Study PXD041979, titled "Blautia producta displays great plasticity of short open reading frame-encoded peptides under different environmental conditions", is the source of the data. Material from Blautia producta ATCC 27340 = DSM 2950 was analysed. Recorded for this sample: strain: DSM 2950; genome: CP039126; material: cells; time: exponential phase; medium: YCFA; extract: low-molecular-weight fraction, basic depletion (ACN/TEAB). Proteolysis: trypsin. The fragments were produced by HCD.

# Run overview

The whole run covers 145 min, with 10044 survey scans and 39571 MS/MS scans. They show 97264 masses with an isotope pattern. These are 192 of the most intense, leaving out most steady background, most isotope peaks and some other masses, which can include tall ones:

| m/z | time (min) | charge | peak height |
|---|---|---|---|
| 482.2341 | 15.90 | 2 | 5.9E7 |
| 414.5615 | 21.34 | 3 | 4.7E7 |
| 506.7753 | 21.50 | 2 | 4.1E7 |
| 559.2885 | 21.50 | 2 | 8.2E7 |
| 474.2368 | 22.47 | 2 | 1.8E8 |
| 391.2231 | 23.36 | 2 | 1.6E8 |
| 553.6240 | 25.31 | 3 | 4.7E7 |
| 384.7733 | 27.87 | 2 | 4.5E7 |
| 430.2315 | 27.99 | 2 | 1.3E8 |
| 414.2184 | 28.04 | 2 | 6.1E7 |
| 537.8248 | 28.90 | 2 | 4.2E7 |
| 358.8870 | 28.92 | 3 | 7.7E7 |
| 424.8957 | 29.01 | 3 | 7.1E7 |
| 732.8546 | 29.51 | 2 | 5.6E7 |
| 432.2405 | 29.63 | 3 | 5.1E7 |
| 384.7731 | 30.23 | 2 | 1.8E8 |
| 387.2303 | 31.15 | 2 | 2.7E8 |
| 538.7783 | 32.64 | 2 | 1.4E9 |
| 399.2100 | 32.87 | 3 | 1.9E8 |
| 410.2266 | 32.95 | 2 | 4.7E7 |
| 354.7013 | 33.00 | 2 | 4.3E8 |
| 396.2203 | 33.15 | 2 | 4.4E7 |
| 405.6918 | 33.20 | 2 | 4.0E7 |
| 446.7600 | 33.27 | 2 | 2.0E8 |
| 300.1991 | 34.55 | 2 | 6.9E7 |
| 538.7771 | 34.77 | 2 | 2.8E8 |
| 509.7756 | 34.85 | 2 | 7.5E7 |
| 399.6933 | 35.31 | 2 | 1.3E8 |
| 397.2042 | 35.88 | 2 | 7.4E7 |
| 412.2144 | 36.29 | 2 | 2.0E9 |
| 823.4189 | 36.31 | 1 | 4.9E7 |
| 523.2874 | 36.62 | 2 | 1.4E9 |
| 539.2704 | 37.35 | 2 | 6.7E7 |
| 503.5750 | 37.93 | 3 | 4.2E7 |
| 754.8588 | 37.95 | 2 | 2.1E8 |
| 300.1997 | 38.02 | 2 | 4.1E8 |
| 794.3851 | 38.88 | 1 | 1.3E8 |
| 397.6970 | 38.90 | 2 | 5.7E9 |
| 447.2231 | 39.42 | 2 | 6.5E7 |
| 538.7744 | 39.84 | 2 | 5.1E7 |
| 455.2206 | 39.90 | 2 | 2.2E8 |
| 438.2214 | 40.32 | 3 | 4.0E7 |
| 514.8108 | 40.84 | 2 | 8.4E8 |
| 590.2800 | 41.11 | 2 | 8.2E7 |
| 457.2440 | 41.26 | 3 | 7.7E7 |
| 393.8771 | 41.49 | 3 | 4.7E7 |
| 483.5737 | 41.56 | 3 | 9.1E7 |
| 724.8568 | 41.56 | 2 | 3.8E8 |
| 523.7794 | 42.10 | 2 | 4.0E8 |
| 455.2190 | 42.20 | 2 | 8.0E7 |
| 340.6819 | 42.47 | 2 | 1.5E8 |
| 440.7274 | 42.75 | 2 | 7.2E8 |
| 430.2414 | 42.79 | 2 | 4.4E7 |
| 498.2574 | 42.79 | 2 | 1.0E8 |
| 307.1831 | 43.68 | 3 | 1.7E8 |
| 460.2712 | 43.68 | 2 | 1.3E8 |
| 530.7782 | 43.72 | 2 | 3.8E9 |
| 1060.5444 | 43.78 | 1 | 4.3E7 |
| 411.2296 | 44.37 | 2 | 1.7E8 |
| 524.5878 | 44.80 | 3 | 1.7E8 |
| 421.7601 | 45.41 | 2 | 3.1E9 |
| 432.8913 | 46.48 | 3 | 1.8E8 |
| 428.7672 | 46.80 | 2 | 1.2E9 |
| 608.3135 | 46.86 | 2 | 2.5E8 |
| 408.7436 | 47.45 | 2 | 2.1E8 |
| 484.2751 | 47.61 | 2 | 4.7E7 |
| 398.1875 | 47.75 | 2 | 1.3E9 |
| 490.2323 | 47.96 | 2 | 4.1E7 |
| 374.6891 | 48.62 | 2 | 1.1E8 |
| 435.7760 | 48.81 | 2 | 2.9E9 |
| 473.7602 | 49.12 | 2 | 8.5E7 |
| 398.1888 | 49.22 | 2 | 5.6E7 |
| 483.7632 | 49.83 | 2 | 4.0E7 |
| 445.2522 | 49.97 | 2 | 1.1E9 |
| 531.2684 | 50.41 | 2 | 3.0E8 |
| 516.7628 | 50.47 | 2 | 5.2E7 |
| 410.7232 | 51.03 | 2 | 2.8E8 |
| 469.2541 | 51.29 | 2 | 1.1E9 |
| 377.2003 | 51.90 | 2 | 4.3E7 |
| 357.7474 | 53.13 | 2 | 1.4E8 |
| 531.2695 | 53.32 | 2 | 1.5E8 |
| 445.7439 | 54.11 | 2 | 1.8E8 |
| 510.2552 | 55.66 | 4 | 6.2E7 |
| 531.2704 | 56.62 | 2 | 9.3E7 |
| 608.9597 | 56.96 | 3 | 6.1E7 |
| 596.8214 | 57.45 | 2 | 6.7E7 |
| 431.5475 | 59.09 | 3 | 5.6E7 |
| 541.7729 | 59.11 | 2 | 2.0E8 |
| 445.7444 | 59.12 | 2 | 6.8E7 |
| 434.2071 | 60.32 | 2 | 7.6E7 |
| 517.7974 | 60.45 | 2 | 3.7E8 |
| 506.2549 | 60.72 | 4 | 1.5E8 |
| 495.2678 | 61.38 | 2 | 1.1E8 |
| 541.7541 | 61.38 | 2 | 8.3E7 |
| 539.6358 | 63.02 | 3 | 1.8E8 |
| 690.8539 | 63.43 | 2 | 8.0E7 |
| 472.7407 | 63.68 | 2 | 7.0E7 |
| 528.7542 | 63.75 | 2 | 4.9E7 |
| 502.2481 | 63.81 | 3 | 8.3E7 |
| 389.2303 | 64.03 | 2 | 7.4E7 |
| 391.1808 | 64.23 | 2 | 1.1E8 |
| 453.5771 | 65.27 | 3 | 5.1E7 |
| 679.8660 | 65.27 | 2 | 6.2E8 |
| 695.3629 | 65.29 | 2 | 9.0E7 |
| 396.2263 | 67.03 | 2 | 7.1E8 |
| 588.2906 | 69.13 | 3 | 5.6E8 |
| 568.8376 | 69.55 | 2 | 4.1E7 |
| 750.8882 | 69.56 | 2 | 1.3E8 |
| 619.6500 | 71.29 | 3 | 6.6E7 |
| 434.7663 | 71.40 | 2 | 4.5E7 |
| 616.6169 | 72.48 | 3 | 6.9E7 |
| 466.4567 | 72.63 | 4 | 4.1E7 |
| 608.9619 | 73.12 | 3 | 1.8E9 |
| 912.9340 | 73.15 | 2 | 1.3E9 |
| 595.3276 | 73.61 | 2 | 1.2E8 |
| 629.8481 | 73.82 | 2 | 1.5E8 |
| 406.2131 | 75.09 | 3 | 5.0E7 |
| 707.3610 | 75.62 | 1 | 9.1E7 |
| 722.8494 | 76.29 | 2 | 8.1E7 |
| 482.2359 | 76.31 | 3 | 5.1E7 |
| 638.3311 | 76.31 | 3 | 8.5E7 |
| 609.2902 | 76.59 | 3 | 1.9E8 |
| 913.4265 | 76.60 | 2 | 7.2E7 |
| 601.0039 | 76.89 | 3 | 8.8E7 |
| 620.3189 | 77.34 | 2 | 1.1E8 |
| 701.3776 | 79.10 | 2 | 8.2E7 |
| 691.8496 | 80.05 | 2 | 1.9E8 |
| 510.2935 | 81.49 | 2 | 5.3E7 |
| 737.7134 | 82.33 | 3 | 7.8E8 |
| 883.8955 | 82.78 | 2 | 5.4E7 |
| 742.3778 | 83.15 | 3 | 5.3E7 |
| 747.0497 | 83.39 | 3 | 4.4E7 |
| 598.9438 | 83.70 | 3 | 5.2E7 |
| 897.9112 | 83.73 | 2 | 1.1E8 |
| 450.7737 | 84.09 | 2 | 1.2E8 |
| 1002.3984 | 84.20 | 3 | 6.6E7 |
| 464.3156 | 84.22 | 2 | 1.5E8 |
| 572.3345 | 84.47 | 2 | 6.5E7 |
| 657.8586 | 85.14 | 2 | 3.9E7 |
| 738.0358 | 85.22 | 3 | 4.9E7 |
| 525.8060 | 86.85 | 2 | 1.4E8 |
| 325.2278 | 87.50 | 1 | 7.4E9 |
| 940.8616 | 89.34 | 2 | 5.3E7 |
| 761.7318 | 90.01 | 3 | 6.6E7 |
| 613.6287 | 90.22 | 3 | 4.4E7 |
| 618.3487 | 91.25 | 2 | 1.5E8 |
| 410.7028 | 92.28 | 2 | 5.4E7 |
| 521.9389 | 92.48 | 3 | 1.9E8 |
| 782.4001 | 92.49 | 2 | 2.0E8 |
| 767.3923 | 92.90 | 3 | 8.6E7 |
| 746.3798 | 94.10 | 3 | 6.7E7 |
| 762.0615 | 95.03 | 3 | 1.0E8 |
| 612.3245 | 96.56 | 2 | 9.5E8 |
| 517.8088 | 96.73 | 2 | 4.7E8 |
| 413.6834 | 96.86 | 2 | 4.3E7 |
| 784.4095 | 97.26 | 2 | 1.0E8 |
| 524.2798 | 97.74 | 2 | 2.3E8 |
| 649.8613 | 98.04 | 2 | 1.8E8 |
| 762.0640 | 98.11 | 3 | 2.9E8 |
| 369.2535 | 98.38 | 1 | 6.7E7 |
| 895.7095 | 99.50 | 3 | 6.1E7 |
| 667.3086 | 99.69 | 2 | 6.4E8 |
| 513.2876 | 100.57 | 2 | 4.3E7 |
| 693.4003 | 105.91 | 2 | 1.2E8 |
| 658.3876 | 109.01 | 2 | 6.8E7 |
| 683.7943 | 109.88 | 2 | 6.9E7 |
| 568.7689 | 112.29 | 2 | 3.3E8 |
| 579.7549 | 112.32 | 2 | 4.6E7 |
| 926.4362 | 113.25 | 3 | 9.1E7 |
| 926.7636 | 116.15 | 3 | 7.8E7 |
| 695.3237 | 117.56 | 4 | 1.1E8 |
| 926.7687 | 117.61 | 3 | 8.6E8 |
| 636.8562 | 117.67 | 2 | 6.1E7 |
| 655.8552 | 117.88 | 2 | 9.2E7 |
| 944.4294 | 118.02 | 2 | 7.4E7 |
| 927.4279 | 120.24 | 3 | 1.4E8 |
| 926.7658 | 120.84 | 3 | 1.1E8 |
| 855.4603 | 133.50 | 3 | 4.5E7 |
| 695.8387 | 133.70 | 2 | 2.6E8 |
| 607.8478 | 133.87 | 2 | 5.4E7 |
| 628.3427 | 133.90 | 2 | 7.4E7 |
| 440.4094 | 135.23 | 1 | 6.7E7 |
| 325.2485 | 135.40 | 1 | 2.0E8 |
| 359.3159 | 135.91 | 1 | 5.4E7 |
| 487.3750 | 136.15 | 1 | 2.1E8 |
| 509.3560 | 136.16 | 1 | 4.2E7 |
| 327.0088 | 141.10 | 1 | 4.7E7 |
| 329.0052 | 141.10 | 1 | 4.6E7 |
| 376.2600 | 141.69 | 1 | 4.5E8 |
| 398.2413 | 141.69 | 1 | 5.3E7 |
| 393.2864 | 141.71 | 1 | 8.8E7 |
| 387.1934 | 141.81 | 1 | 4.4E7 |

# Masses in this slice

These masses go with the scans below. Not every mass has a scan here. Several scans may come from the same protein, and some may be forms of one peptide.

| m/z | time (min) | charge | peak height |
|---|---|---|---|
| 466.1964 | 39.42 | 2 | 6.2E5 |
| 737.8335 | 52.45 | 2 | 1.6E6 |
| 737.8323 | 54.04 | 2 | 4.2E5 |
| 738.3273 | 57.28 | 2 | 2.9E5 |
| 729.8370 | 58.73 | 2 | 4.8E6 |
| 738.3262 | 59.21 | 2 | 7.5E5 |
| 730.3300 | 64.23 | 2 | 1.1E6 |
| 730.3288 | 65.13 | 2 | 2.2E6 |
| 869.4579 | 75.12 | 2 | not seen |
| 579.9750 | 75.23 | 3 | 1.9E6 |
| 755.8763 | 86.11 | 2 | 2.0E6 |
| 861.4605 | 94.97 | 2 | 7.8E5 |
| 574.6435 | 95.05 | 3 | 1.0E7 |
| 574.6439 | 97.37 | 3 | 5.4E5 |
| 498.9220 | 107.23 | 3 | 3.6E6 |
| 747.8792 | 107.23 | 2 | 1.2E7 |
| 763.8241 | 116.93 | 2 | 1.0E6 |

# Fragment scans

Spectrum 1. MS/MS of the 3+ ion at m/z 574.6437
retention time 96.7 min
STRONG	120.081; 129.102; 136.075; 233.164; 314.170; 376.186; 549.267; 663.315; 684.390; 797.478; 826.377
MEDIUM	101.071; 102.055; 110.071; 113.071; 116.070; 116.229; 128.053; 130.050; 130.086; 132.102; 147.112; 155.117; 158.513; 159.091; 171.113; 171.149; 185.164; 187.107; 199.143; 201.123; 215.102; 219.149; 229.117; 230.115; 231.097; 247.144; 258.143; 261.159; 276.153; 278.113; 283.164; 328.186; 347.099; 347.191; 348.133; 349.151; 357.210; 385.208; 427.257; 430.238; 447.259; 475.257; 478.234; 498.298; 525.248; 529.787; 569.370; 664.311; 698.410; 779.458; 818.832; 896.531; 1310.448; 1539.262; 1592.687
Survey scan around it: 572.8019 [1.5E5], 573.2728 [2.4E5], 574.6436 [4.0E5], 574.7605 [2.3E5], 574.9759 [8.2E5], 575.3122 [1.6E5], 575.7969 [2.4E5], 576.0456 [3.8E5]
Ranked matches:
1) VKEVLDLVYNAMAEK: confident, 98%
From: UPF0297 protein GXM18_20580 (GXM18_20580, A0ABX6JEF4)
Peak identities: 102.055 [imm. E] | 129.102 [y1-H2O] | 130.086 [y1-NH3] | 136.075 [imm. Y] | 147.112 [y1] | 258.143 [y2-H2O] | 276.153 [y2] | 328.186 [internal VLD] | 347.191 [y3] | 349.151 [internal YNA] | 357.210 [b3] | 478.234 [y4] | 549.267 [y5] | 569.370 [b5] | 663.315 [y6] | 684.390 [b6] | 779.458 [b7-H2O] | 797.478 [b7] | 826.377 [y7] | 896.531 [b8]

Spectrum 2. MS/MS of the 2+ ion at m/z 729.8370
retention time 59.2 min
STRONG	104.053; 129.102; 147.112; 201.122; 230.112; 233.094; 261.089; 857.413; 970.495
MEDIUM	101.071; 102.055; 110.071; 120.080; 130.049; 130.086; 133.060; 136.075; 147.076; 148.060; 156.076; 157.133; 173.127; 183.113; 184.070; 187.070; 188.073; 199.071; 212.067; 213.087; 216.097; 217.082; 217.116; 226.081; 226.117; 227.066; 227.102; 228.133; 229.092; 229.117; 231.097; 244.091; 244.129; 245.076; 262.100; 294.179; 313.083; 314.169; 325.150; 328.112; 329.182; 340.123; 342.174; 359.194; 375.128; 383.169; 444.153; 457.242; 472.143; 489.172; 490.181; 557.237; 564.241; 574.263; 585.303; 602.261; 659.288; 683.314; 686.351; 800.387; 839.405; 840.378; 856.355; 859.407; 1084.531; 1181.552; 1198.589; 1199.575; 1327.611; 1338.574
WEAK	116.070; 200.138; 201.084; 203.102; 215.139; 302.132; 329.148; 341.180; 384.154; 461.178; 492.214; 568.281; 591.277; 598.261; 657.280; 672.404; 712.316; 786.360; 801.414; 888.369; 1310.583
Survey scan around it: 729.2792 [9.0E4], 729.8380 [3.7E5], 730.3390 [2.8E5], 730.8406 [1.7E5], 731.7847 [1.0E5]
Ranked matches:
1) MENNLGNTQYFK: confident, 99%
From: UPF0297 protein GXM18_20580 (GXM18_20580, A0ABX6JEF4)
Peak identities: 101.071 [imm. Q] | 102.055 [imm. E] | 104.053 [imm. M] | 120.080 [imm. F] | 129.102 [y1-H2O] | 130.086 [y1-NH3] | 136.075 [imm. Y] | 147.112 [y1] | 200.138 [internal NL-CO] | 216.097 [internal NT] | 226.081 [internal EN-H2O] | 228.133 [internal NL] | 229.092 [internal NN] | 230.112 [internal TQ] | 233.094 [a2] | 244.091 [internal EN] | 261.089 [b2] | 294.179 [y2] | 342.174 [internal NNL] | 375.128 [b3] | 457.242 [y3] | 461.178 [a4] | 472.143 [b4-NH3] | 489.172 [b4] | 568.281 [y4-NH3] | 574.263 [a5] | 585.303 [y4] | 591.277 [y10-NH3^2] | 602.261 [b5] | 659.288 [b6] | 686.351 [y5] | 800.387 [y6] | 839.405 [y7-H2O] | 840.378 [y7-NH3] | 856.355 [b8-H2O] | 857.413 [y7] | 970.495 [y8] | 1084.531 [y9] | 1181.552 [y10-NH3] | 1198.589 [y10] | 1310.583 [y11-NH3] | 1327.611 [y11]

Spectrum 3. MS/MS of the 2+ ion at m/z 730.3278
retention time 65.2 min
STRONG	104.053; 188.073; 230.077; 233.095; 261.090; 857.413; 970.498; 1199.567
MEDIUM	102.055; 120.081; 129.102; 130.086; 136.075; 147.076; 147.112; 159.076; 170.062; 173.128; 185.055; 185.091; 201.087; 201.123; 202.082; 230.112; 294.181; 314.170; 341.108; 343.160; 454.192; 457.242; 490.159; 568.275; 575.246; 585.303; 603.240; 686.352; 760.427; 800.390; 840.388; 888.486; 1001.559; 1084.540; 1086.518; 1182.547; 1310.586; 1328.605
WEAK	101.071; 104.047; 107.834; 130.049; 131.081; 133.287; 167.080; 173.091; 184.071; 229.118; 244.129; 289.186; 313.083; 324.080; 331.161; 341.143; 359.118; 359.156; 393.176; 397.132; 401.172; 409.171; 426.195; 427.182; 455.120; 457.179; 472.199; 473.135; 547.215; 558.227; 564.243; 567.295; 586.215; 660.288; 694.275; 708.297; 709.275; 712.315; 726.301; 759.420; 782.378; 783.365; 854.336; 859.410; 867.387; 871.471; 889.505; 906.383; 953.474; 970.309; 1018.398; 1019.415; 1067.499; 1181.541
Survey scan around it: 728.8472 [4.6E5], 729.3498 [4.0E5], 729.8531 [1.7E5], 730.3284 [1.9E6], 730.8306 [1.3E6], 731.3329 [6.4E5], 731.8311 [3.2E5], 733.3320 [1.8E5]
Relative to scan 2, the neutral mass is about 0.98 Da heavier. Shared peaks include scan 2's y2, y3, y4, y5, y6, y7, y8 and y9. Shifted by that mass: that scan's b4 to 490.159, b5 to 603.240, y10 to 1199.567, y11 to 1328.605.
Ranked matches:
1) MEN(deam)NLGNTQYFK: confident, 98%
From: UPF0297 protein GXM18_20580 (GXM18_20580, A0ABX6JEF4)
Peak identities: 101.071 [imm. Q] | 102.055 [imm. E] | 104.053 [imm. M] | 120.081 [imm. F] | 129.102 [y1-H2O] | 130.086 [y1-NH3] | 136.075 [imm. Y] | 147.112 [y1] | 202.082 [internal N(deam)N-CO] | 230.077 [internal N(deam)N] | 230.112 [internal TQ] | 233.095 [a2] | 261.090 [b2] | 294.181 [y2] | 341.108 [internal EN(deam)N-H2O] | 343.160 [internal N(deam)NL] | 359.118 [internal EN(deam)N] | 393.176 [internal TQY] | 457.242 [y3] | 472.199 [internal EN(deam)NL] | 473.135 [b4-NH3] | 490.159 [b4] | 567.295 [y4-H2O] | 568.275 [y4-NH3] | 575.246 [a5] | 585.303 [y4] | 586.215 [b5-NH3] | 603.240 [b5] | 686.352 [y5] | 782.378 [y6-H2O] | 783.365 [y6-NH3] | 800.390 [y6] | 840.388 [y7-NH3] | 857.413 [y7] | 953.474 [y8-NH3] | 970.498 [y8] | 1084.540 [y9] | 1182.547 [y10-NH3] | 1199.567 [y10] | 1310.586 [y11-H2O] | 1328.605 [y11]

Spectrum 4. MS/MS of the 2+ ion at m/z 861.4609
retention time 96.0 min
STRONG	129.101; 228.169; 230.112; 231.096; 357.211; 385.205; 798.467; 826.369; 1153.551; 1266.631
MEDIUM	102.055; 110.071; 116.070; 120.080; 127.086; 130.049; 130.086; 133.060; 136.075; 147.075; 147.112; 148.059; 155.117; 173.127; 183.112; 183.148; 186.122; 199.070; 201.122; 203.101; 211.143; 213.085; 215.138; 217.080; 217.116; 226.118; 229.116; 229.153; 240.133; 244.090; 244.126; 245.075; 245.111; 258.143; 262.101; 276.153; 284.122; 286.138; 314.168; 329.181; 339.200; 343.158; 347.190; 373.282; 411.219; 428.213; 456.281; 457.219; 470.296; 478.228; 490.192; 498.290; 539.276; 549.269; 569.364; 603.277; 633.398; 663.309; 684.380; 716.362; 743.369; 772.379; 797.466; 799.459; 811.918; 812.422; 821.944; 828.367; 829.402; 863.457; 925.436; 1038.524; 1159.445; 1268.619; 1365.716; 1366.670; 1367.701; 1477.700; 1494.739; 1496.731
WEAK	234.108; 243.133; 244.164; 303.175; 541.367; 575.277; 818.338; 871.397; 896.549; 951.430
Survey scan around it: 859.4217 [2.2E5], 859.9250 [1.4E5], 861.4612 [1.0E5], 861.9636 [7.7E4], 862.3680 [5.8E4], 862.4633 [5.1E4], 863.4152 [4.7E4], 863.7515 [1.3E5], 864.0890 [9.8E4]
The same neutral mass as scan 1, at another charge. Recurring here: that scan's b8, y1, y2, y3, y4, y5, y6 and y7.
Ranked matches:
1) VKEVLDLVYNAMAEK: confident, 99%
From: UPF0297 protein GXM18_20580 (GXM18_20580, A0ABX6JEF4)
Peak identities: 102.055 [imm. E] | 129.101 [y1-H2O] | 130.086 [y1-NH3] | 136.075 [imm. Y] | 147.112 [y1] | 211.143 [b2-NH3] | 228.169 [b2] | 258.143 [y2-H2O] | 276.153 [y2] | 329.181 [y3-H2O] | 339.200 [b3-H2O] | 347.190 [y3] | 357.211 [b3] | 456.281 [b4] | 470.296 [internal KEVL] | 478.228 [y4] | 541.367 [a5] | 549.269 [y5] | 569.364 [b5] | 663.309 [y6] | 684.380 [b6] | 797.466 [b7] | 811.918 [y14^2] | 812.422 [y14^2 M+1] | 826.369 [y7] | 896.549 [b8] | 925.436 [y8] | 1038.524 [y9] | 1153.551 [y10] | 1266.631 [y11] | 1365.716 [y12] | 1477.700 [y13-NH3] | 1494.739 [y13]

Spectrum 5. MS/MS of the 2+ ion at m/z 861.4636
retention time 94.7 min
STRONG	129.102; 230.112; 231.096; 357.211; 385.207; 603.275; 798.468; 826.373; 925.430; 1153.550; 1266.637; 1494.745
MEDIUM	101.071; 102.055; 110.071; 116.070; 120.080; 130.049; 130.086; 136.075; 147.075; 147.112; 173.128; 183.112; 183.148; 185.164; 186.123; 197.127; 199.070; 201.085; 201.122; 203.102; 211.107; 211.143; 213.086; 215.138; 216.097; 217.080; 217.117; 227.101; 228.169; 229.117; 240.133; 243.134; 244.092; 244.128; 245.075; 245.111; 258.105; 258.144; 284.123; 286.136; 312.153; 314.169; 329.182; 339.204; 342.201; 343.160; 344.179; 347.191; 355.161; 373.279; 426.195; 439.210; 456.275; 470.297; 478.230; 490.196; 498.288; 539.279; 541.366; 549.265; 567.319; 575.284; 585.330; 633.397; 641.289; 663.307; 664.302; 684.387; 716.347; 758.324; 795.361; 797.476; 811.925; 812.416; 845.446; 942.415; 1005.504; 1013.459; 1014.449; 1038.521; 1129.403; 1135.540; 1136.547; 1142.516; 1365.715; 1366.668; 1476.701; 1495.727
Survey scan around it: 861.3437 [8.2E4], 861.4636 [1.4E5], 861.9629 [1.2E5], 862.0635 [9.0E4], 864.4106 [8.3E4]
Same neutral mass as scan 1, at another charge, but 2 min earlier. Recurring here: scan 1's b6, b7, y1, y3, y4, y5, y6 and y7.
Ranked matches:
1) VKEVLDLVYNAMAEK: confident, 99%
From: UPF0297 protein GXM18_20580 (GXM18_20580, A0ABX6JEF4)
Peak identities: 102.055 [imm. E] | 129.102 [y1-H2O] | 130.086 [y1-NH3] | 136.075 [imm. Y] | 147.112 [y1] | 211.143 [b2-NH3] | 228.169 [b2] | 258.144 [y2-H2O] | 329.182 [y3-H2O] | 339.204 [b3-H2O] | 342.201 [internal EVL] | 347.191 [y3] | 357.211 [b3] | 456.275 [b4] | 470.297 [internal KEVL] | 478.230 [y4] | 549.265 [y5] | 663.307 [y6] | 684.387 [b6] | 797.476 [b7] | 811.925 [y14^2] | 826.373 [y7] | 925.430 [y8] | 1038.521 [y9] | 1135.540 [y10-H2O] | 1136.547 [y10-H2O M+1] | 1153.550 [y10] | 1266.637 [y11] | 1365.715 [y12] | 1494.745 [y13]

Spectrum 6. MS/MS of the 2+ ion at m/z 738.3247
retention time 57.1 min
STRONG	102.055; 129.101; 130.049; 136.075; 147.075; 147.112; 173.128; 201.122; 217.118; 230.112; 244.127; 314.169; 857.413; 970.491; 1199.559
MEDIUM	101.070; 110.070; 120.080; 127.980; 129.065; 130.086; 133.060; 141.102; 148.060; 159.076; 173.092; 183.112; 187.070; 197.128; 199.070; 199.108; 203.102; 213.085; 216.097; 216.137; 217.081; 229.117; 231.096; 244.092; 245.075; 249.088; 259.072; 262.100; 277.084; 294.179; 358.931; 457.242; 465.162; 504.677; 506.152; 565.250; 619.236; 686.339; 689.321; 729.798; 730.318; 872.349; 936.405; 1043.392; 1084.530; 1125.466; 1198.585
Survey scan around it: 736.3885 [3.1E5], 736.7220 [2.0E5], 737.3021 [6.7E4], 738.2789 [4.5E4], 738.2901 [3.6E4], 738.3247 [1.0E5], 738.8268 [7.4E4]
Against scan 3, the neutral mass is about 15.99 Da heavier. Shared peaks include that scan's y1, y2, y3, y7, y8, y9 and y10. Moved by the same mass: scan 3's b2 to 277.084, b4 to 506.152, b5 to 619.236.
Ranked matches:
1) M(ox)EN(deam)NLGNTQYFK: fairly confident, 90%
2) M(ox)ENN(deam)LGNTQYFK: doubtful, 10%
These differ only in where the modification sits.
From: UPF0297 protein GXM18_20580 (GXM18_20580, A0ABX6JEF4)
Peak identities, assuming the first: 101.070 [imm. Q] | 102.055 [imm. E] | 120.080 [imm. F] | 129.101 [y1-H2O] | 130.086 [y1-NH3] | 136.075 [imm. Y] | 147.112 [y1] | 213.085 [b2-CH4SO] | 249.088 [a2] | 259.072 [b2-H2O] | 277.084 [b2] | 294.179 [y2] | 457.242 [y3] | 506.152 [b4] | 619.236 [b5] | 857.413 [y7] | 970.491 [y8] | 1084.530 [y9] | 1199.559 [y10]

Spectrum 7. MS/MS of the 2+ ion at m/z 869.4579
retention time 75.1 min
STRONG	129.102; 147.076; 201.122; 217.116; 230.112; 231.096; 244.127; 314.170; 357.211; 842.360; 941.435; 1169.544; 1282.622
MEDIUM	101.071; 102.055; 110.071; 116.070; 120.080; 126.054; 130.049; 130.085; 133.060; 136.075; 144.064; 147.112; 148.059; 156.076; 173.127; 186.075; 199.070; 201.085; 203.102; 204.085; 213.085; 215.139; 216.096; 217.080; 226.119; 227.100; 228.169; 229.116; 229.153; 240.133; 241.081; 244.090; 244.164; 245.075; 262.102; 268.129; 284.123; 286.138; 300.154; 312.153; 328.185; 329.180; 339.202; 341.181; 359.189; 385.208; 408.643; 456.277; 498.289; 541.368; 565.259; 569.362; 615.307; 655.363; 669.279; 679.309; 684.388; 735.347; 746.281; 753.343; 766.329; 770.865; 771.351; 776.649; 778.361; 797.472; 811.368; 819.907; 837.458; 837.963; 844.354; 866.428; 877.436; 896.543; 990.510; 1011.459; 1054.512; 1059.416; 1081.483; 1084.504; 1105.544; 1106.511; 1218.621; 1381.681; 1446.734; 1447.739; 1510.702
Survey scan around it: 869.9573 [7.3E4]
Compared with scan 5, this peptide measures about 15.99 Da heavier. Shared peaks include scan 5's b2, b3, b4, b6, b7 and y1. Shifted by that mass: that scan's y5 to 565.259, y6 to 679.309, y7 to 842.360, y8 to 941.435, y9 to 1054.512.
Ranked matches:
1) VKEVLDLVYNAM(ox)AEK: confident, 99%
From: UPF0297 protein GXM18_20580 (GXM18_20580, A0ABX6JEF4)
Peak identities: 102.055 [imm. E] | 129.102 [y1-H2O] | 130.085 [y1-NH3] | 136.075 [imm. Y] | 147.112 [y1] | 228.169 [b2] | 328.185 [internal VLD] | 329.180 [y3-H2O] | 339.202 [b3-H2O] | 357.211 [b3] | 456.277 [b4] | 541.368 [a5] | 565.259 [y5] | 569.362 [b5] | 615.307 [y6-CH4SO] | 679.309 [y6] | 684.388 [b6] | 797.472 [b7] | 819.907 [y14^2] | 837.458 [precursor-CH4SO^2] | 837.963 [precursor-CH4SO^2 M+1] | 842.360 [y7] | 877.436 [y8-CH4SO] | 896.543 [b8] | 941.435 [y8] | 1054.512 [y9] | 1105.544 [y10-CH4SO] | 1169.544 [y10] | 1218.621 [y11-CH4SO] | 1282.622 [y11] | 1381.681 [y12] | 1446.734 [y13-CH4SO] | 1447.739 [y13-CH4SO M+1]

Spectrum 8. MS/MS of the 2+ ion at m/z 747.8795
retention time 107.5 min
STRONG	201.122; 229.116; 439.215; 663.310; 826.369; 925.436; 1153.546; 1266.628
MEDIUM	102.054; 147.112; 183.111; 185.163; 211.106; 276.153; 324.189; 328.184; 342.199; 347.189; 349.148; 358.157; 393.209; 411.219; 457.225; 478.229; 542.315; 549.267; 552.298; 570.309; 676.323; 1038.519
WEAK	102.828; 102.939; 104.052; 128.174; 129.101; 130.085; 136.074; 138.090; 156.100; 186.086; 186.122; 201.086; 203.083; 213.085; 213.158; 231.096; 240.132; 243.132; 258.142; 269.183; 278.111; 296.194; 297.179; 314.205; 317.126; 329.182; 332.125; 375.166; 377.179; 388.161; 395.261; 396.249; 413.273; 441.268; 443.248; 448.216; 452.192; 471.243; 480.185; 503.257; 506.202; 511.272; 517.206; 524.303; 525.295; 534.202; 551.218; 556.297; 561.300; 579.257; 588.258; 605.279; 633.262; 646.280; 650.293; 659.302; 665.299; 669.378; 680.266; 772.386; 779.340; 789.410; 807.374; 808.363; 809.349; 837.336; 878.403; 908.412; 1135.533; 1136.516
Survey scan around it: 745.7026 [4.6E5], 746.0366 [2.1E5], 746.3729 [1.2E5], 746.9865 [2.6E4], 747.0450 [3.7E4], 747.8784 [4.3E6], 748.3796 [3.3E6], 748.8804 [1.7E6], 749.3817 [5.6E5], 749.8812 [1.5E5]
Relative to scan 4, this peptide measures about 227.16 Da lighter. Recurring here: scan 4's y4, y5, y6, y7, y8, y9, y10 and y11. Moved by the same mass: that scan's b4 to 229.116 (b2 here), b5 to 342.199 (b3 here), b6 to 457.225 (b4 here), b7 to 570.309 (b5 here), b8 to 669.378 (b6 here).
Ranked matches:
1) EVLDLVYNAMAEK: confident, 99%
From: UPF0297 protein GXM18_20580 (GXM18_20580, A0ABX6JEF4)
Peak identities: 102.054 [a1] | 104.052 [imm. M] | 129.101 [y1-H2O] | 130.085 [y1-NH3] | 136.074 [imm. Y] | 147.112 [y1] | 185.163 [internal VL-CO] | 186.086 [internal NA] | 201.086 [internal AE] | 201.122 [a2] | 203.083 [internal AM] | 211.106 [b2-H2O] | 213.158 [internal VL] | 229.116 [b2] | 258.142 [y2-H2O] | 276.153 [y2] | 278.111 [internal YN] | 314.205 [a3] | 317.126 [internal NAM] | 324.189 [b3-H2O] | 328.184 [internal VLD] | 329.182 [y3-H2O] | 332.125 [internal MAE] | 342.199 [b3] | 347.189 [y3] | 349.148 [internal YNA] | 377.179 [internal VYN] | 388.161 [internal NAMA] | 439.215 [b4-H2O] | 441.268 [internal VLDL] | 448.216 [internal VYNA] | 457.225 [b4] | 478.229 [y4] | 480.185 [internal YNAM] | 542.315 [a5] | 549.267 [y5] | 552.298 [b5-H2O] | 570.309 [b5] | 646.280 [y6-NH3] | 663.310 [y6] | 669.378 [b6] | 808.363 [y7-H2O] | 809.349 [y7-NH3] | 826.369 [y7] | 908.412 [y8-NH3] | 925.436 [y8] | 1038.519 [y9] | 1135.533 [y10-H2O] | 1136.516 [y10-NH3] | 1153.546 [y10] | 1266.628 [y11]

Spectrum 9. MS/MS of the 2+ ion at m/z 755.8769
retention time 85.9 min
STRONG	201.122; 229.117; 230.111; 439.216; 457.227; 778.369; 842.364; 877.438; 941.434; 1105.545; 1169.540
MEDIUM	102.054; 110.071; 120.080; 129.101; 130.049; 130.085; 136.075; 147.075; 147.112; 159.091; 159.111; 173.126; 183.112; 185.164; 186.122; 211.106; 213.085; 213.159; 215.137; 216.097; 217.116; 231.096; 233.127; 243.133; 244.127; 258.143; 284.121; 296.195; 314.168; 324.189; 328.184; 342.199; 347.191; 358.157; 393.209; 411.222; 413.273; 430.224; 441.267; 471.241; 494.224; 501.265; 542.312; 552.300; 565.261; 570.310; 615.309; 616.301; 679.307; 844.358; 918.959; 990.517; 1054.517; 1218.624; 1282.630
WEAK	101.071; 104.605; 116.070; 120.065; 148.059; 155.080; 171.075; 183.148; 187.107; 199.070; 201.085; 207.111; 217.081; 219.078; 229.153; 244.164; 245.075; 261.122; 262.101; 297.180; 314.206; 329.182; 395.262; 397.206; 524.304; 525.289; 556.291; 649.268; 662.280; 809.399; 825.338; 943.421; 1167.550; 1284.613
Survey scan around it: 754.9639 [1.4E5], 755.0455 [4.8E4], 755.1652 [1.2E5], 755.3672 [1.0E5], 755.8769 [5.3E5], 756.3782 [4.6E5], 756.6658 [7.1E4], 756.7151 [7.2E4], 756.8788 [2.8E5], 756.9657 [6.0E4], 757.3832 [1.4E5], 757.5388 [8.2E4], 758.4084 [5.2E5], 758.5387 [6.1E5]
Relative to scan 8, the neutral mass is about 15.99 Da heavier. The peaks in common include that scan's b2, b3, b4, b5, y1 and y3. Shifted by that mass: that scan's y4 to 494.224, y5 to 565.261, y6 to 679.307, y7 to 842.364, y8 to 941.434.
Ranked matches:
1) EVLDLVYNAM(ox)AEK: confident, 99%
From: UPF0297 protein GXM18_20580 (GXM18_20580, A0ABX6JEF4)
Peak identities: 102.054 [a1] | 129.101 [y1-H2O] | 130.085 [y1-NH3] | 136.075 [imm. Y] | 147.112 [y1] | 185.164 [internal VL-CO] | 201.085 [internal AE] | 201.122 [a2] | 211.106 [b2-H2O] | 213.159 [internal VL] | 219.078 [internal AM(ox)] | 229.117 [b2] | 258.143 [y2-H2O] | 314.206 [a3] | 324.189 [b3-H2O] | 328.184 [internal VLD] | 329.182 [y3-H2O] | 342.199 [b3] | 347.191 [y3] | 430.224 [y4-CH4SO] | 439.216 [b4-H2O] | 441.267 [internal VLDL] | 457.227 [b4] | 494.224 [y4] | 501.265 [y5-CH4SO] | 542.312 [a5] | 552.300 [b5-H2O] | 565.261 [y5] | 570.310 [b5] | 615.309 [y6-CH4SO] | 662.280 [y6-NH3] | 679.307 [y6] | 778.369 [y7-CH4SO] | 825.338 [y7-NH3] | 842.364 [y7] | 877.438 [y8-CH4SO] | 941.434 [y8] | 990.517 [y9-CH4SO] | 1054.517 [y9] | 1105.545 [y10-CH4SO] | 1169.540 [y10] | 1218.624 [y11-CH4SO] | 1282.630 [y11]

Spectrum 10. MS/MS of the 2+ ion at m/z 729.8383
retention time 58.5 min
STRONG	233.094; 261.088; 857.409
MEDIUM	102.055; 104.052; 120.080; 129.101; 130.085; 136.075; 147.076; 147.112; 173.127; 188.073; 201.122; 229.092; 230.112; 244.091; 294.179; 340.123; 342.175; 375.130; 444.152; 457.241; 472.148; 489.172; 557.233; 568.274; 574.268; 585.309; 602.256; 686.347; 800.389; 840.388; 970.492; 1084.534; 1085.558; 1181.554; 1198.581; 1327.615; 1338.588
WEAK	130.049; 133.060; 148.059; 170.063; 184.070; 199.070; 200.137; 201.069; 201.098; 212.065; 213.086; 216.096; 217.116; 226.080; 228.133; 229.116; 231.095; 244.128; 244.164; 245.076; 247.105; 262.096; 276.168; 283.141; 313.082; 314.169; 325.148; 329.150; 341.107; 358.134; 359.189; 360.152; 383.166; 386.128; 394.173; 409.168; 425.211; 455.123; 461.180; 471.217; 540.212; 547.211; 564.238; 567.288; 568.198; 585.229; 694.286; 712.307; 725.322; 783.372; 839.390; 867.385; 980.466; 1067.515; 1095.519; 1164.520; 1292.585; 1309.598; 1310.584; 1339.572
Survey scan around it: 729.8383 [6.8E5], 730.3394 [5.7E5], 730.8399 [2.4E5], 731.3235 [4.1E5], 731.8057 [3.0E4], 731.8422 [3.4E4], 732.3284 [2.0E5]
Same precursor as scan 2. Recurring here: that scan's y3, y5, y6, y7, y8, y9, y10 and y11.
Ranked matches:
1) MENNLGNTQYFK: confident, 99%
From: UPF0297 protein GXM18_20580 (GXM18_20580, A0ABX6JEF4)
Peak identities: 102.055 [imm. E] | 104.052 [imm. M] | 120.080 [imm. F] | 129.101 [y1-H2O] | 130.085 [y1-NH3] | 136.075 [imm. Y] | 147.112 [y1] | 200.137 [internal NL-CO] | 201.098 [internal NN-CO] | 216.096 [internal NT] | 226.080 [internal EN-H2O] | 228.133 [internal NL] | 229.092 [internal NN] | 230.112 [internal TQ] | 233.094 [a2] | 244.091 [internal EN] | 261.088 [b2] | 276.168 [y2-H2O] | 294.179 [y2] | 340.123 [internal ENN-H2O] | 342.175 [internal NNL] | 358.134 [internal ENN] | 375.130 [b3] | 457.241 [y3] | 461.180 [a4] | 471.217 [internal ENNL] | 472.148 [b4-NH3] | 489.172 [b4] | 567.288 [y4-H2O] | 568.274 [y4-NH3] | 585.229 [b5-NH3] | 602.256 [b5] | 686.347 [y5] | 800.389 [y6] | 840.388 [y7-NH3] | 857.409 [y7] | 970.492 [y8] | 1067.515 [y9-NH3] | 1084.534 [y9] | 1181.554 [y10-NH3] | 1198.581 [y10] | 1309.598 [y11-H2O] | 1310.584 [y11-NH3] | 1327.615 [y11]

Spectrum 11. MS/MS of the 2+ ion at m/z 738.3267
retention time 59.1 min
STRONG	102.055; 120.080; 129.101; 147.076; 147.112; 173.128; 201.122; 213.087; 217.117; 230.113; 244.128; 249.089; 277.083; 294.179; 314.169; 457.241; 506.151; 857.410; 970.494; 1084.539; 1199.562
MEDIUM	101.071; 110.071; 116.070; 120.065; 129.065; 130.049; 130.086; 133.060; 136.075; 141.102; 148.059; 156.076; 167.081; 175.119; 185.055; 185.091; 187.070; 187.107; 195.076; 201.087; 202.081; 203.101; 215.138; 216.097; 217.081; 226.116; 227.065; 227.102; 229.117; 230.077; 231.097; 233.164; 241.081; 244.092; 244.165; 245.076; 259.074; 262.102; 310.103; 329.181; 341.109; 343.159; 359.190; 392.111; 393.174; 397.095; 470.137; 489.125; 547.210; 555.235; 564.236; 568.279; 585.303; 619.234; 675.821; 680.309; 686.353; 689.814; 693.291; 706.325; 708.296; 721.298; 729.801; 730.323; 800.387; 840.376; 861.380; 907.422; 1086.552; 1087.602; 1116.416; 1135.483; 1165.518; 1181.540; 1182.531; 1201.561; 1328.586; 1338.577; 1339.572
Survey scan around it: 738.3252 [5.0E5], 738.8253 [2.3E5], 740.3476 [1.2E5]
Same precursor as scan 6, but 2 min later. Recurring here: scan 6's b5, y1, y2, y3, y7, y8, y9 and y10.
Ranked matches:
1) M(ox)EN(deam)NLGNTQYFK: confident, 99%
From: UPF0297 protein GXM18_20580 (GXM18_20580, A0ABX6JEF4)
Peak identities: 101.071 [imm. Q] | 102.055 [imm. E] | 120.080 [imm. F] | 129.101 [y1-H2O] | 130.086 [y1-NH3] | 136.075 [imm. Y] | 147.112 [y1] | 202.081 [internal N(deam)N-CO] | 213.087 [b2-CH4SO] | 216.097 [internal NT] | 217.081 [internal EN(deam)-CO] | 227.065 [internal EN(deam)-H2O] | 230.077 [internal N(deam)N] | 230.113 [internal TQ] | 245.076 [internal EN(deam)] | 249.089 [a2] | 259.074 [b2-H2O] | 277.083 [b2] | 294.179 [y2] | 343.159 [internal N(deam)NL] | 392.111 [b3] | 393.174 [internal TQY] | 457.241 [y3] | 489.125 [b4-NH3] | 506.151 [b4] | 555.235 [b5-CH4SO] | 568.279 [y4-NH3] | 585.303 [y4] | 619.234 [b5] | 686.353 [y5] | 706.325 [precursor-CH4SO^2] | 729.801 [precursor-NH3^2] | 800.387 [y6] | 840.376 [y7-NH3] | 857.410 [y7] | 970.494 [y8] | 1084.539 [y9] | 1181.540 [y10-H2O] | 1182.531 [y10-NH3] | 1199.562 [y10] | 1328.586 [y11]

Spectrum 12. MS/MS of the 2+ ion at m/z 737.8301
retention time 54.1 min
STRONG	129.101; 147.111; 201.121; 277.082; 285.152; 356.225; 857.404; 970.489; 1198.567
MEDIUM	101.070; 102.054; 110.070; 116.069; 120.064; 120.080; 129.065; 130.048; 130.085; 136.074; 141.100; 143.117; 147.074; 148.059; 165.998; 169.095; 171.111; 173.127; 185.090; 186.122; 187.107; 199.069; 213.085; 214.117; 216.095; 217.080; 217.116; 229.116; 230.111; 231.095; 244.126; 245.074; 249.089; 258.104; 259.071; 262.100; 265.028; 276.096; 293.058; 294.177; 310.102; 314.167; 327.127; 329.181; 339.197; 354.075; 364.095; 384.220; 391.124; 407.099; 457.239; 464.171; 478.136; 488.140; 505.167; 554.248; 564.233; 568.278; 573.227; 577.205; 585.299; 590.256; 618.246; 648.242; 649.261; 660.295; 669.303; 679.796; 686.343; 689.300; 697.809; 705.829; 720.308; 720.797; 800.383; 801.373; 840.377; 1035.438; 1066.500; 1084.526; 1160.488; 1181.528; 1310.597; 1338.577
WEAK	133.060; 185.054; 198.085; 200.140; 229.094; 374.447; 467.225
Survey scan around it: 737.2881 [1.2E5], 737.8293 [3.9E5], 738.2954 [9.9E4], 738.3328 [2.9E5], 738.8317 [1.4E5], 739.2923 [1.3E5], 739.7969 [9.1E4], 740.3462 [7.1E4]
Against scan 6, the neutral mass is about 0.99 Da lighter. Shared peaks include scan 6's b2, y1, y2, y3, y7, y8 and y9. Moved by the same mass: that scan's b4 to 505.167, b5 to 618.246, y10 to 1198.567.
Ranked matches:
1) M(ox)ENNLGNTQYFK: fairly confident, 90%
From: UPF0297 protein GXM18_20580 (GXM18_20580, A0ABX6JEF4)
Peak identities: 101.070 [imm. Q] | 102.054 [imm. E] | 120.080 [imm. F] | 129.101 [y1-H2O] | 130.085 [y1-NH3] | 136.074 [imm. Y] | 147.111 [y1] | 213.085 [b2-CH4SO] | 249.089 [a2] | 259.071 [b2-H2O] | 277.082 [b2] | 285.152 [internal NLG] | 294.177 [y2] | 327.127 [b3-CH4SO] | 391.124 [b3] | 457.239 [y3] | 488.140 [b4-NH3] | 505.167 [b4] | 554.248 [b5-CH4SO] | 585.299 [y4] | 590.256 [a5] | 618.246 [b5] | 686.343 [y5] | 705.829 [precursor-CH4SO^2] | 800.383 [y6] | 840.377 [y7-NH3] | 857.404 [y7] | 970.489 [y8] | 1084.526 [y9] | 1198.567 [y10] | 1310.597 [y11-NH3]

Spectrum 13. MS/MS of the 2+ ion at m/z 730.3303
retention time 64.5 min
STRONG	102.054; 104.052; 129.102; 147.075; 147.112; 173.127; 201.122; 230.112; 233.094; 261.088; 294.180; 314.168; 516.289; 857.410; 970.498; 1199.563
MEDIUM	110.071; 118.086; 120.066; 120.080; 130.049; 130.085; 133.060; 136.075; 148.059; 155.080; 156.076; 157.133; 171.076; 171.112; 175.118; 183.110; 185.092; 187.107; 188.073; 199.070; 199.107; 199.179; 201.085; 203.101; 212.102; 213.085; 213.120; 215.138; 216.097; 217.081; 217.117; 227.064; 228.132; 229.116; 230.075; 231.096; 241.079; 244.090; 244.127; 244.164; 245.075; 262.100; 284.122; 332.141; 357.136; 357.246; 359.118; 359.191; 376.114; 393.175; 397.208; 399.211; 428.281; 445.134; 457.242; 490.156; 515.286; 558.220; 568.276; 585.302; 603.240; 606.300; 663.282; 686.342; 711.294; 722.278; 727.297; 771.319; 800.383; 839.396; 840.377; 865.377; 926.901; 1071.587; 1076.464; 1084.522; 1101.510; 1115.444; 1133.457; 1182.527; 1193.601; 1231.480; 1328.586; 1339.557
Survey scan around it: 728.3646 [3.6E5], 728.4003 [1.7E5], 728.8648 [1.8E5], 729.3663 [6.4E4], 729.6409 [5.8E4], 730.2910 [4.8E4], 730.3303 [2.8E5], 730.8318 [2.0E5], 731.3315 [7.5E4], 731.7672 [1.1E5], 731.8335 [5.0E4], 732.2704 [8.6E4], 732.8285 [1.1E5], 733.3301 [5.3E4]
Same precursor as scan 3. Shared peaks include scan 3's y4, y5, y6, y7, y8, y9, y10 and y11.
Ranked matches:
1) MEN(deam)NLGNTQYFK: confident, 99%
From: UPF0297 protein GXM18_20580 (GXM18_20580, A0ABX6JEF4)
Peak identities: 102.054 [imm. E] | 104.052 [imm. M] | 120.080 [imm. F] | 129.102 [y1-H2O] | 130.085 [y1-NH3] | 136.075 [imm. Y] | 147.112 [y1] | 233.094 [a2] | 261.088 [b2] | 294.180 [y2] | 359.118 [internal EN(deam)N] | 376.114 [b3] | 393.175 [internal TQY] | 457.242 [y3] | 490.156 [b4] | 568.276 [y4-NH3] | 585.302 [y4] | 603.240 [b5] | 686.342 [y5] | 800.383 [y6] | 839.396 [y7-H2O] | 840.377 [y7-NH3] | 857.410 [y7] | 970.498 [y8] | 1084.522 [y9] | 1182.527 [y10-NH3] | 1199.563 [y10] | 1328.586 [y11]

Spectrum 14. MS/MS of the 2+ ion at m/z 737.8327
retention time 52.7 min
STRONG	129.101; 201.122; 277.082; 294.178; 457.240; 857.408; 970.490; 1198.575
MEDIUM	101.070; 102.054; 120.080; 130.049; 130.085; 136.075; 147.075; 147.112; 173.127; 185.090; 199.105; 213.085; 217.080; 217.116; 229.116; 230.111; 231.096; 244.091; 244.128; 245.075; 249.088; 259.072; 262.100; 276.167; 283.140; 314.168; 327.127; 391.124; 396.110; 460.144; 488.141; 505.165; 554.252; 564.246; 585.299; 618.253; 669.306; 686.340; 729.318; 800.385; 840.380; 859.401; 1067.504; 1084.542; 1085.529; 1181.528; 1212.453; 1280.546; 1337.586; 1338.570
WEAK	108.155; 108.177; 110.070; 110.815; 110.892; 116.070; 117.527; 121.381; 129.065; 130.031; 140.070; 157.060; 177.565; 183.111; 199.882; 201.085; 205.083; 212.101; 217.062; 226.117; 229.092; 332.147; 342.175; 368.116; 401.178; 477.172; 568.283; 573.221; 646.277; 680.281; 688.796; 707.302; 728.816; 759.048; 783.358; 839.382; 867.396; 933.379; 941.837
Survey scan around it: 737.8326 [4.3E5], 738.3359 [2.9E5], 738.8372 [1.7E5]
The same precursor as scan 12. The peaks in common include scan 12's y3, y4, y5, y6, y7, y8, y9 and y10.
Ranked matches:
1) M(ox)ENNLGNTQYFK: confident, 99%
From: UPF0297 protein GXM18_20580 (GXM18_20580, A0ABX6JEF4)
Peak identities: 101.070 [imm. Q] | 102.054 [imm. E] | 120.080 [imm. F] | 129.101 [y1-H2O] | 130.085 [y1-NH3] | 136.075 [imm. Y] | 147.112 [y1] | 212.101 [internal TQ-H2O] | 213.085 [b2-CH4SO] | 229.092 [internal NN] | 230.111 [internal TQ] | 244.091 [internal EN] | 249.088 [a2] | 259.072 [b2-H2O] | 276.167 [y2-H2O] | 277.082 [b2] | 294.178 [y2] | 327.127 [b3-CH4SO] | 342.175 [internal NNL] | 391.124 [b3] | 457.240 [y3] | 477.172 [a4] | 488.141 [b4-NH3] | 505.165 [b4] | 554.252 [b5-CH4SO] | 585.299 [y4] | 618.253 [b5] | 686.340 [y5] | 728.816 [precursor-H2O^2] | 729.318 [precursor-NH3^2] | 783.358 [y6-NH3] | 800.385 [y6] | 840.380 [y7-NH3] | 857.408 [y7] | 970.490 [y8] | 1067.504 [y9-NH3] | 1084.542 [y9] | 1198.575 [y10]

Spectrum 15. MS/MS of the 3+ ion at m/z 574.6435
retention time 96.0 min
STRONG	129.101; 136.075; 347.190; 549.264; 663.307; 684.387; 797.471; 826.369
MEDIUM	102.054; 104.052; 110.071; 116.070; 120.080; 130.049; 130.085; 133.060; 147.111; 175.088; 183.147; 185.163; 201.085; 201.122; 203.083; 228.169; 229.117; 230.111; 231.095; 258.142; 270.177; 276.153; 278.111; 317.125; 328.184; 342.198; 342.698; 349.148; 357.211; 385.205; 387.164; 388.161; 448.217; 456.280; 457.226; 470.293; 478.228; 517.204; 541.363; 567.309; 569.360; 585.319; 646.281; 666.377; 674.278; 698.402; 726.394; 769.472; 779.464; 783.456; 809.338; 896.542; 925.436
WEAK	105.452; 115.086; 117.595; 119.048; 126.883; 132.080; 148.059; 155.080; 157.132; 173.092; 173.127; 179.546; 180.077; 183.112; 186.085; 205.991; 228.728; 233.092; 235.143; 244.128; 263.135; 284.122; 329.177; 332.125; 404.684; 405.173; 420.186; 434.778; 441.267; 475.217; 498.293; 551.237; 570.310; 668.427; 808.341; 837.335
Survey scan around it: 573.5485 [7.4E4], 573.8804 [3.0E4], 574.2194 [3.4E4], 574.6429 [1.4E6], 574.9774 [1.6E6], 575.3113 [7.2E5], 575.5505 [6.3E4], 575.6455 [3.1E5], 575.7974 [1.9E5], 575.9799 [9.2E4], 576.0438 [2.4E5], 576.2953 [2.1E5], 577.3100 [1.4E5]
The same precursor as scan 1. Shared peaks include that scan's b8, y1, y2, y3, y4, y5, y6 and y7.
Ranked matches:
1) VKEVLDLVYNAMAEK: confident, 99%
From: UPF0297 protein GXM18_20580 (GXM18_20580, A0ABX6JEF4)
Peak identities: 102.054 [imm. E] | 104.052 [imm. M] | 129.101 [y1-H2O] | 130.085 [y1-NH3] | 136.075 [imm. Y] | 147.111 [y1] | 173.092 [internal AE-CO] | 175.088 [internal AM-CO] | 186.085 [internal NA] | 201.085 [internal AE] | 201.122 [internal EV-CO] | 203.083 [internal AM] | 228.169 [b2] | 229.117 [internal EV] | 235.143 [internal VY-CO] | 258.142 [y2-H2O] | 263.135 [internal VY] | 276.153 [y2] | 278.111 [internal YN] | 317.125 [internal NAM] | 328.184 [internal VLD] | 329.177 [y3-H2O] | 332.125 [internal MAE] | 342.198 [internal EVL] | 342.698 [b6^2] | 347.190 [y3] | 349.148 [internal YNA] | 357.211 [b3] | 388.161 [internal NAMA] | 404.684 [y7-H2O^2] | 405.173 [y7-NH3^2] | 441.267 [internal VLDL] | 448.217 [internal VYNA] | 456.280 [b4] | 457.226 [internal EVLD] | 470.293 [internal KEVL] | 478.228 [y4] | 541.363 [a5] | 549.264 [y5] | 569.360 [b5] | 646.281 [y6-NH3] | 663.307 [y6] | 666.377 [b6-H2O] | 684.387 [b6] | 769.472 [a7] | 779.464 [b7-H2O] | 797.471 [b7] | 809.338 [y7-NH3] | 826.369 [y7] | 896.542 [b8] | 925.436 [y8]

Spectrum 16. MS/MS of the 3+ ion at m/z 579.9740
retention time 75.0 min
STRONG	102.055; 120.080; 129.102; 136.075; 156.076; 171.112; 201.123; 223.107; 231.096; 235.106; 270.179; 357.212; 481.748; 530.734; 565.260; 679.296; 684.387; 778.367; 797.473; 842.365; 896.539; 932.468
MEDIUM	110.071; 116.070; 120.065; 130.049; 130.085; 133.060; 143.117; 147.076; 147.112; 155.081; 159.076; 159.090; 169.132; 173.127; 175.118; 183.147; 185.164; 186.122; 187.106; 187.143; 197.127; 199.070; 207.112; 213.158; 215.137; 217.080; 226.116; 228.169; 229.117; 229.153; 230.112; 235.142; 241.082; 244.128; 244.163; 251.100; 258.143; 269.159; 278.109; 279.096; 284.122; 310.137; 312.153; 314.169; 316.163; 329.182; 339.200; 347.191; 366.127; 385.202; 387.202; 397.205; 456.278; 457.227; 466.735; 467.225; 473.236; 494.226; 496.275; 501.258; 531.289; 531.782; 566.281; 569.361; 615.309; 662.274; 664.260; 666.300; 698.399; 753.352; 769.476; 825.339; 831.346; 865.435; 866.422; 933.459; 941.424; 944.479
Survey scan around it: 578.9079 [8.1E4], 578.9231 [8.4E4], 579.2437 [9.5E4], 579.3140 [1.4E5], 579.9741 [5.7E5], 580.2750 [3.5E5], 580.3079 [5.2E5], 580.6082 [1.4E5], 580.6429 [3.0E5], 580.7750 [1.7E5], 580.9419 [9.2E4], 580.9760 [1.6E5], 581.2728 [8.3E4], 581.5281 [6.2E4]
The same neutral mass as scan 7, in a different charge state and at about the same time. Recurring here: that scan's b5, b6, b7, b8, y1, y5, y7 and y8.
Ranked matches:
1) VKEVLDLVYNAM(ox)AEK: confident, 99%
From: UPF0297 protein GXM18_20580 (GXM18_20580, A0ABX6JEF4)
Peak identities: 102.055 [imm. E] | 129.102 [y1-H2O] | 130.085 [y1-NH3] | 136.075 [imm. Y] | 147.112 [y1] | 228.169 [b2] | 258.143 [y2-H2O] | 329.182 [y3-H2O] | 339.200 [b3-H2O] | 347.191 [y3] | 357.212 [b3] | 456.278 [b4] | 457.227 [internal EVLD] | 494.226 [y4] | 565.260 [y5] | 569.361 [b5] | 615.309 [y6-CH4SO] | 662.274 [y6-NH3] | 684.387 [b6] | 769.476 [a7] | 778.367 [y7-CH4SO] | 797.473 [b7] | 825.339 [y7-NH3] | 842.365 [y7] | 896.539 [b8] | 941.424 [y8]

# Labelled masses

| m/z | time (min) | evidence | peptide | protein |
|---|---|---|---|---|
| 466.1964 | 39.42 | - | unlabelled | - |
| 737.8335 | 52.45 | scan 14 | M(ox)ENNLGNTQYFK | UPF0297 protein GXM18_20580 (A0ABX6JEF4) |
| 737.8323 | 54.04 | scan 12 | M(ox)ENNLGNTQYFK | UPF0297 protein GXM18_20580 (A0ABX6JEF4) |
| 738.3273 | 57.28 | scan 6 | M(ox)EN(deam)NLGNTQYFK (site uncertain) | UPF0297 protein GXM18_20580 (A0ABX6JEF4) |
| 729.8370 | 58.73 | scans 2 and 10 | MENNLGNTQYFK | UPF0297 protein GXM18_20580 (A0ABX6JEF4) |
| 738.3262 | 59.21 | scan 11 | M(ox)EN(deam)NLGNTQYFK | UPF0297 protein GXM18_20580 (A0ABX6JEF4) |
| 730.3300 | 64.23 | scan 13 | MEN(deam)NLGNTQYFK | UPF0297 protein GXM18_20580 (A0ABX6JEF4) |
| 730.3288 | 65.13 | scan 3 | MEN(deam)NLGNTQYFK | UPF0297 protein GXM18_20580 (A0ABX6JEF4) |
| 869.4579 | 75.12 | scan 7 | VKEVLDLVYNAM(ox)AEK | UPF0297 protein GXM18_20580 (A0ABX6JEF4) |
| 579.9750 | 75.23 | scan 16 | VKEVLDLVYNAM(ox)AEK | UPF0297 protein GXM18_20580 (A0ABX6JEF4) |
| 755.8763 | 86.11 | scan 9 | EVLDLVYNAM(ox)AEK | UPF0297 protein GXM18_20580 (A0ABX6JEF4) |
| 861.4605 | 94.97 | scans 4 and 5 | VKEVLDLVYNAMAEK | UPF0297 protein GXM18_20580 (A0ABX6JEF4) |
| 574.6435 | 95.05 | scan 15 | VKEVLDLVYNAMAEK | UPF0297 protein GXM18_20580 (A0ABX6JEF4) |
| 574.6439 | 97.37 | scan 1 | VKEVLDLVYNAMAEK | UPF0297 protein GXM18_20580 (A0ABX6JEF4) |
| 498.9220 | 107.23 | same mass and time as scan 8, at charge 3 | EVLDLVYNAMAEK | UPF0297 protein GXM18_20580 (A0ABX6JEF4) |
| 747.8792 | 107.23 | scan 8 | EVLDLVYNAMAEK | UPF0297 protein GXM18_20580 (A0ABX6JEF4) |
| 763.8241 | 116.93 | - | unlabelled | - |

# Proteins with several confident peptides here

- Scans 1, 2, 3, 4, 5, 6, 7, 8, 9, 10, 11, 12, 13, 14, 15 and 16: 3 peptides of UPF0297 protein GXM18_20580 (GXM18_20580, A0ABX6JEF4). These scans cover residues 1-12 and 21-35 of its 90 residues.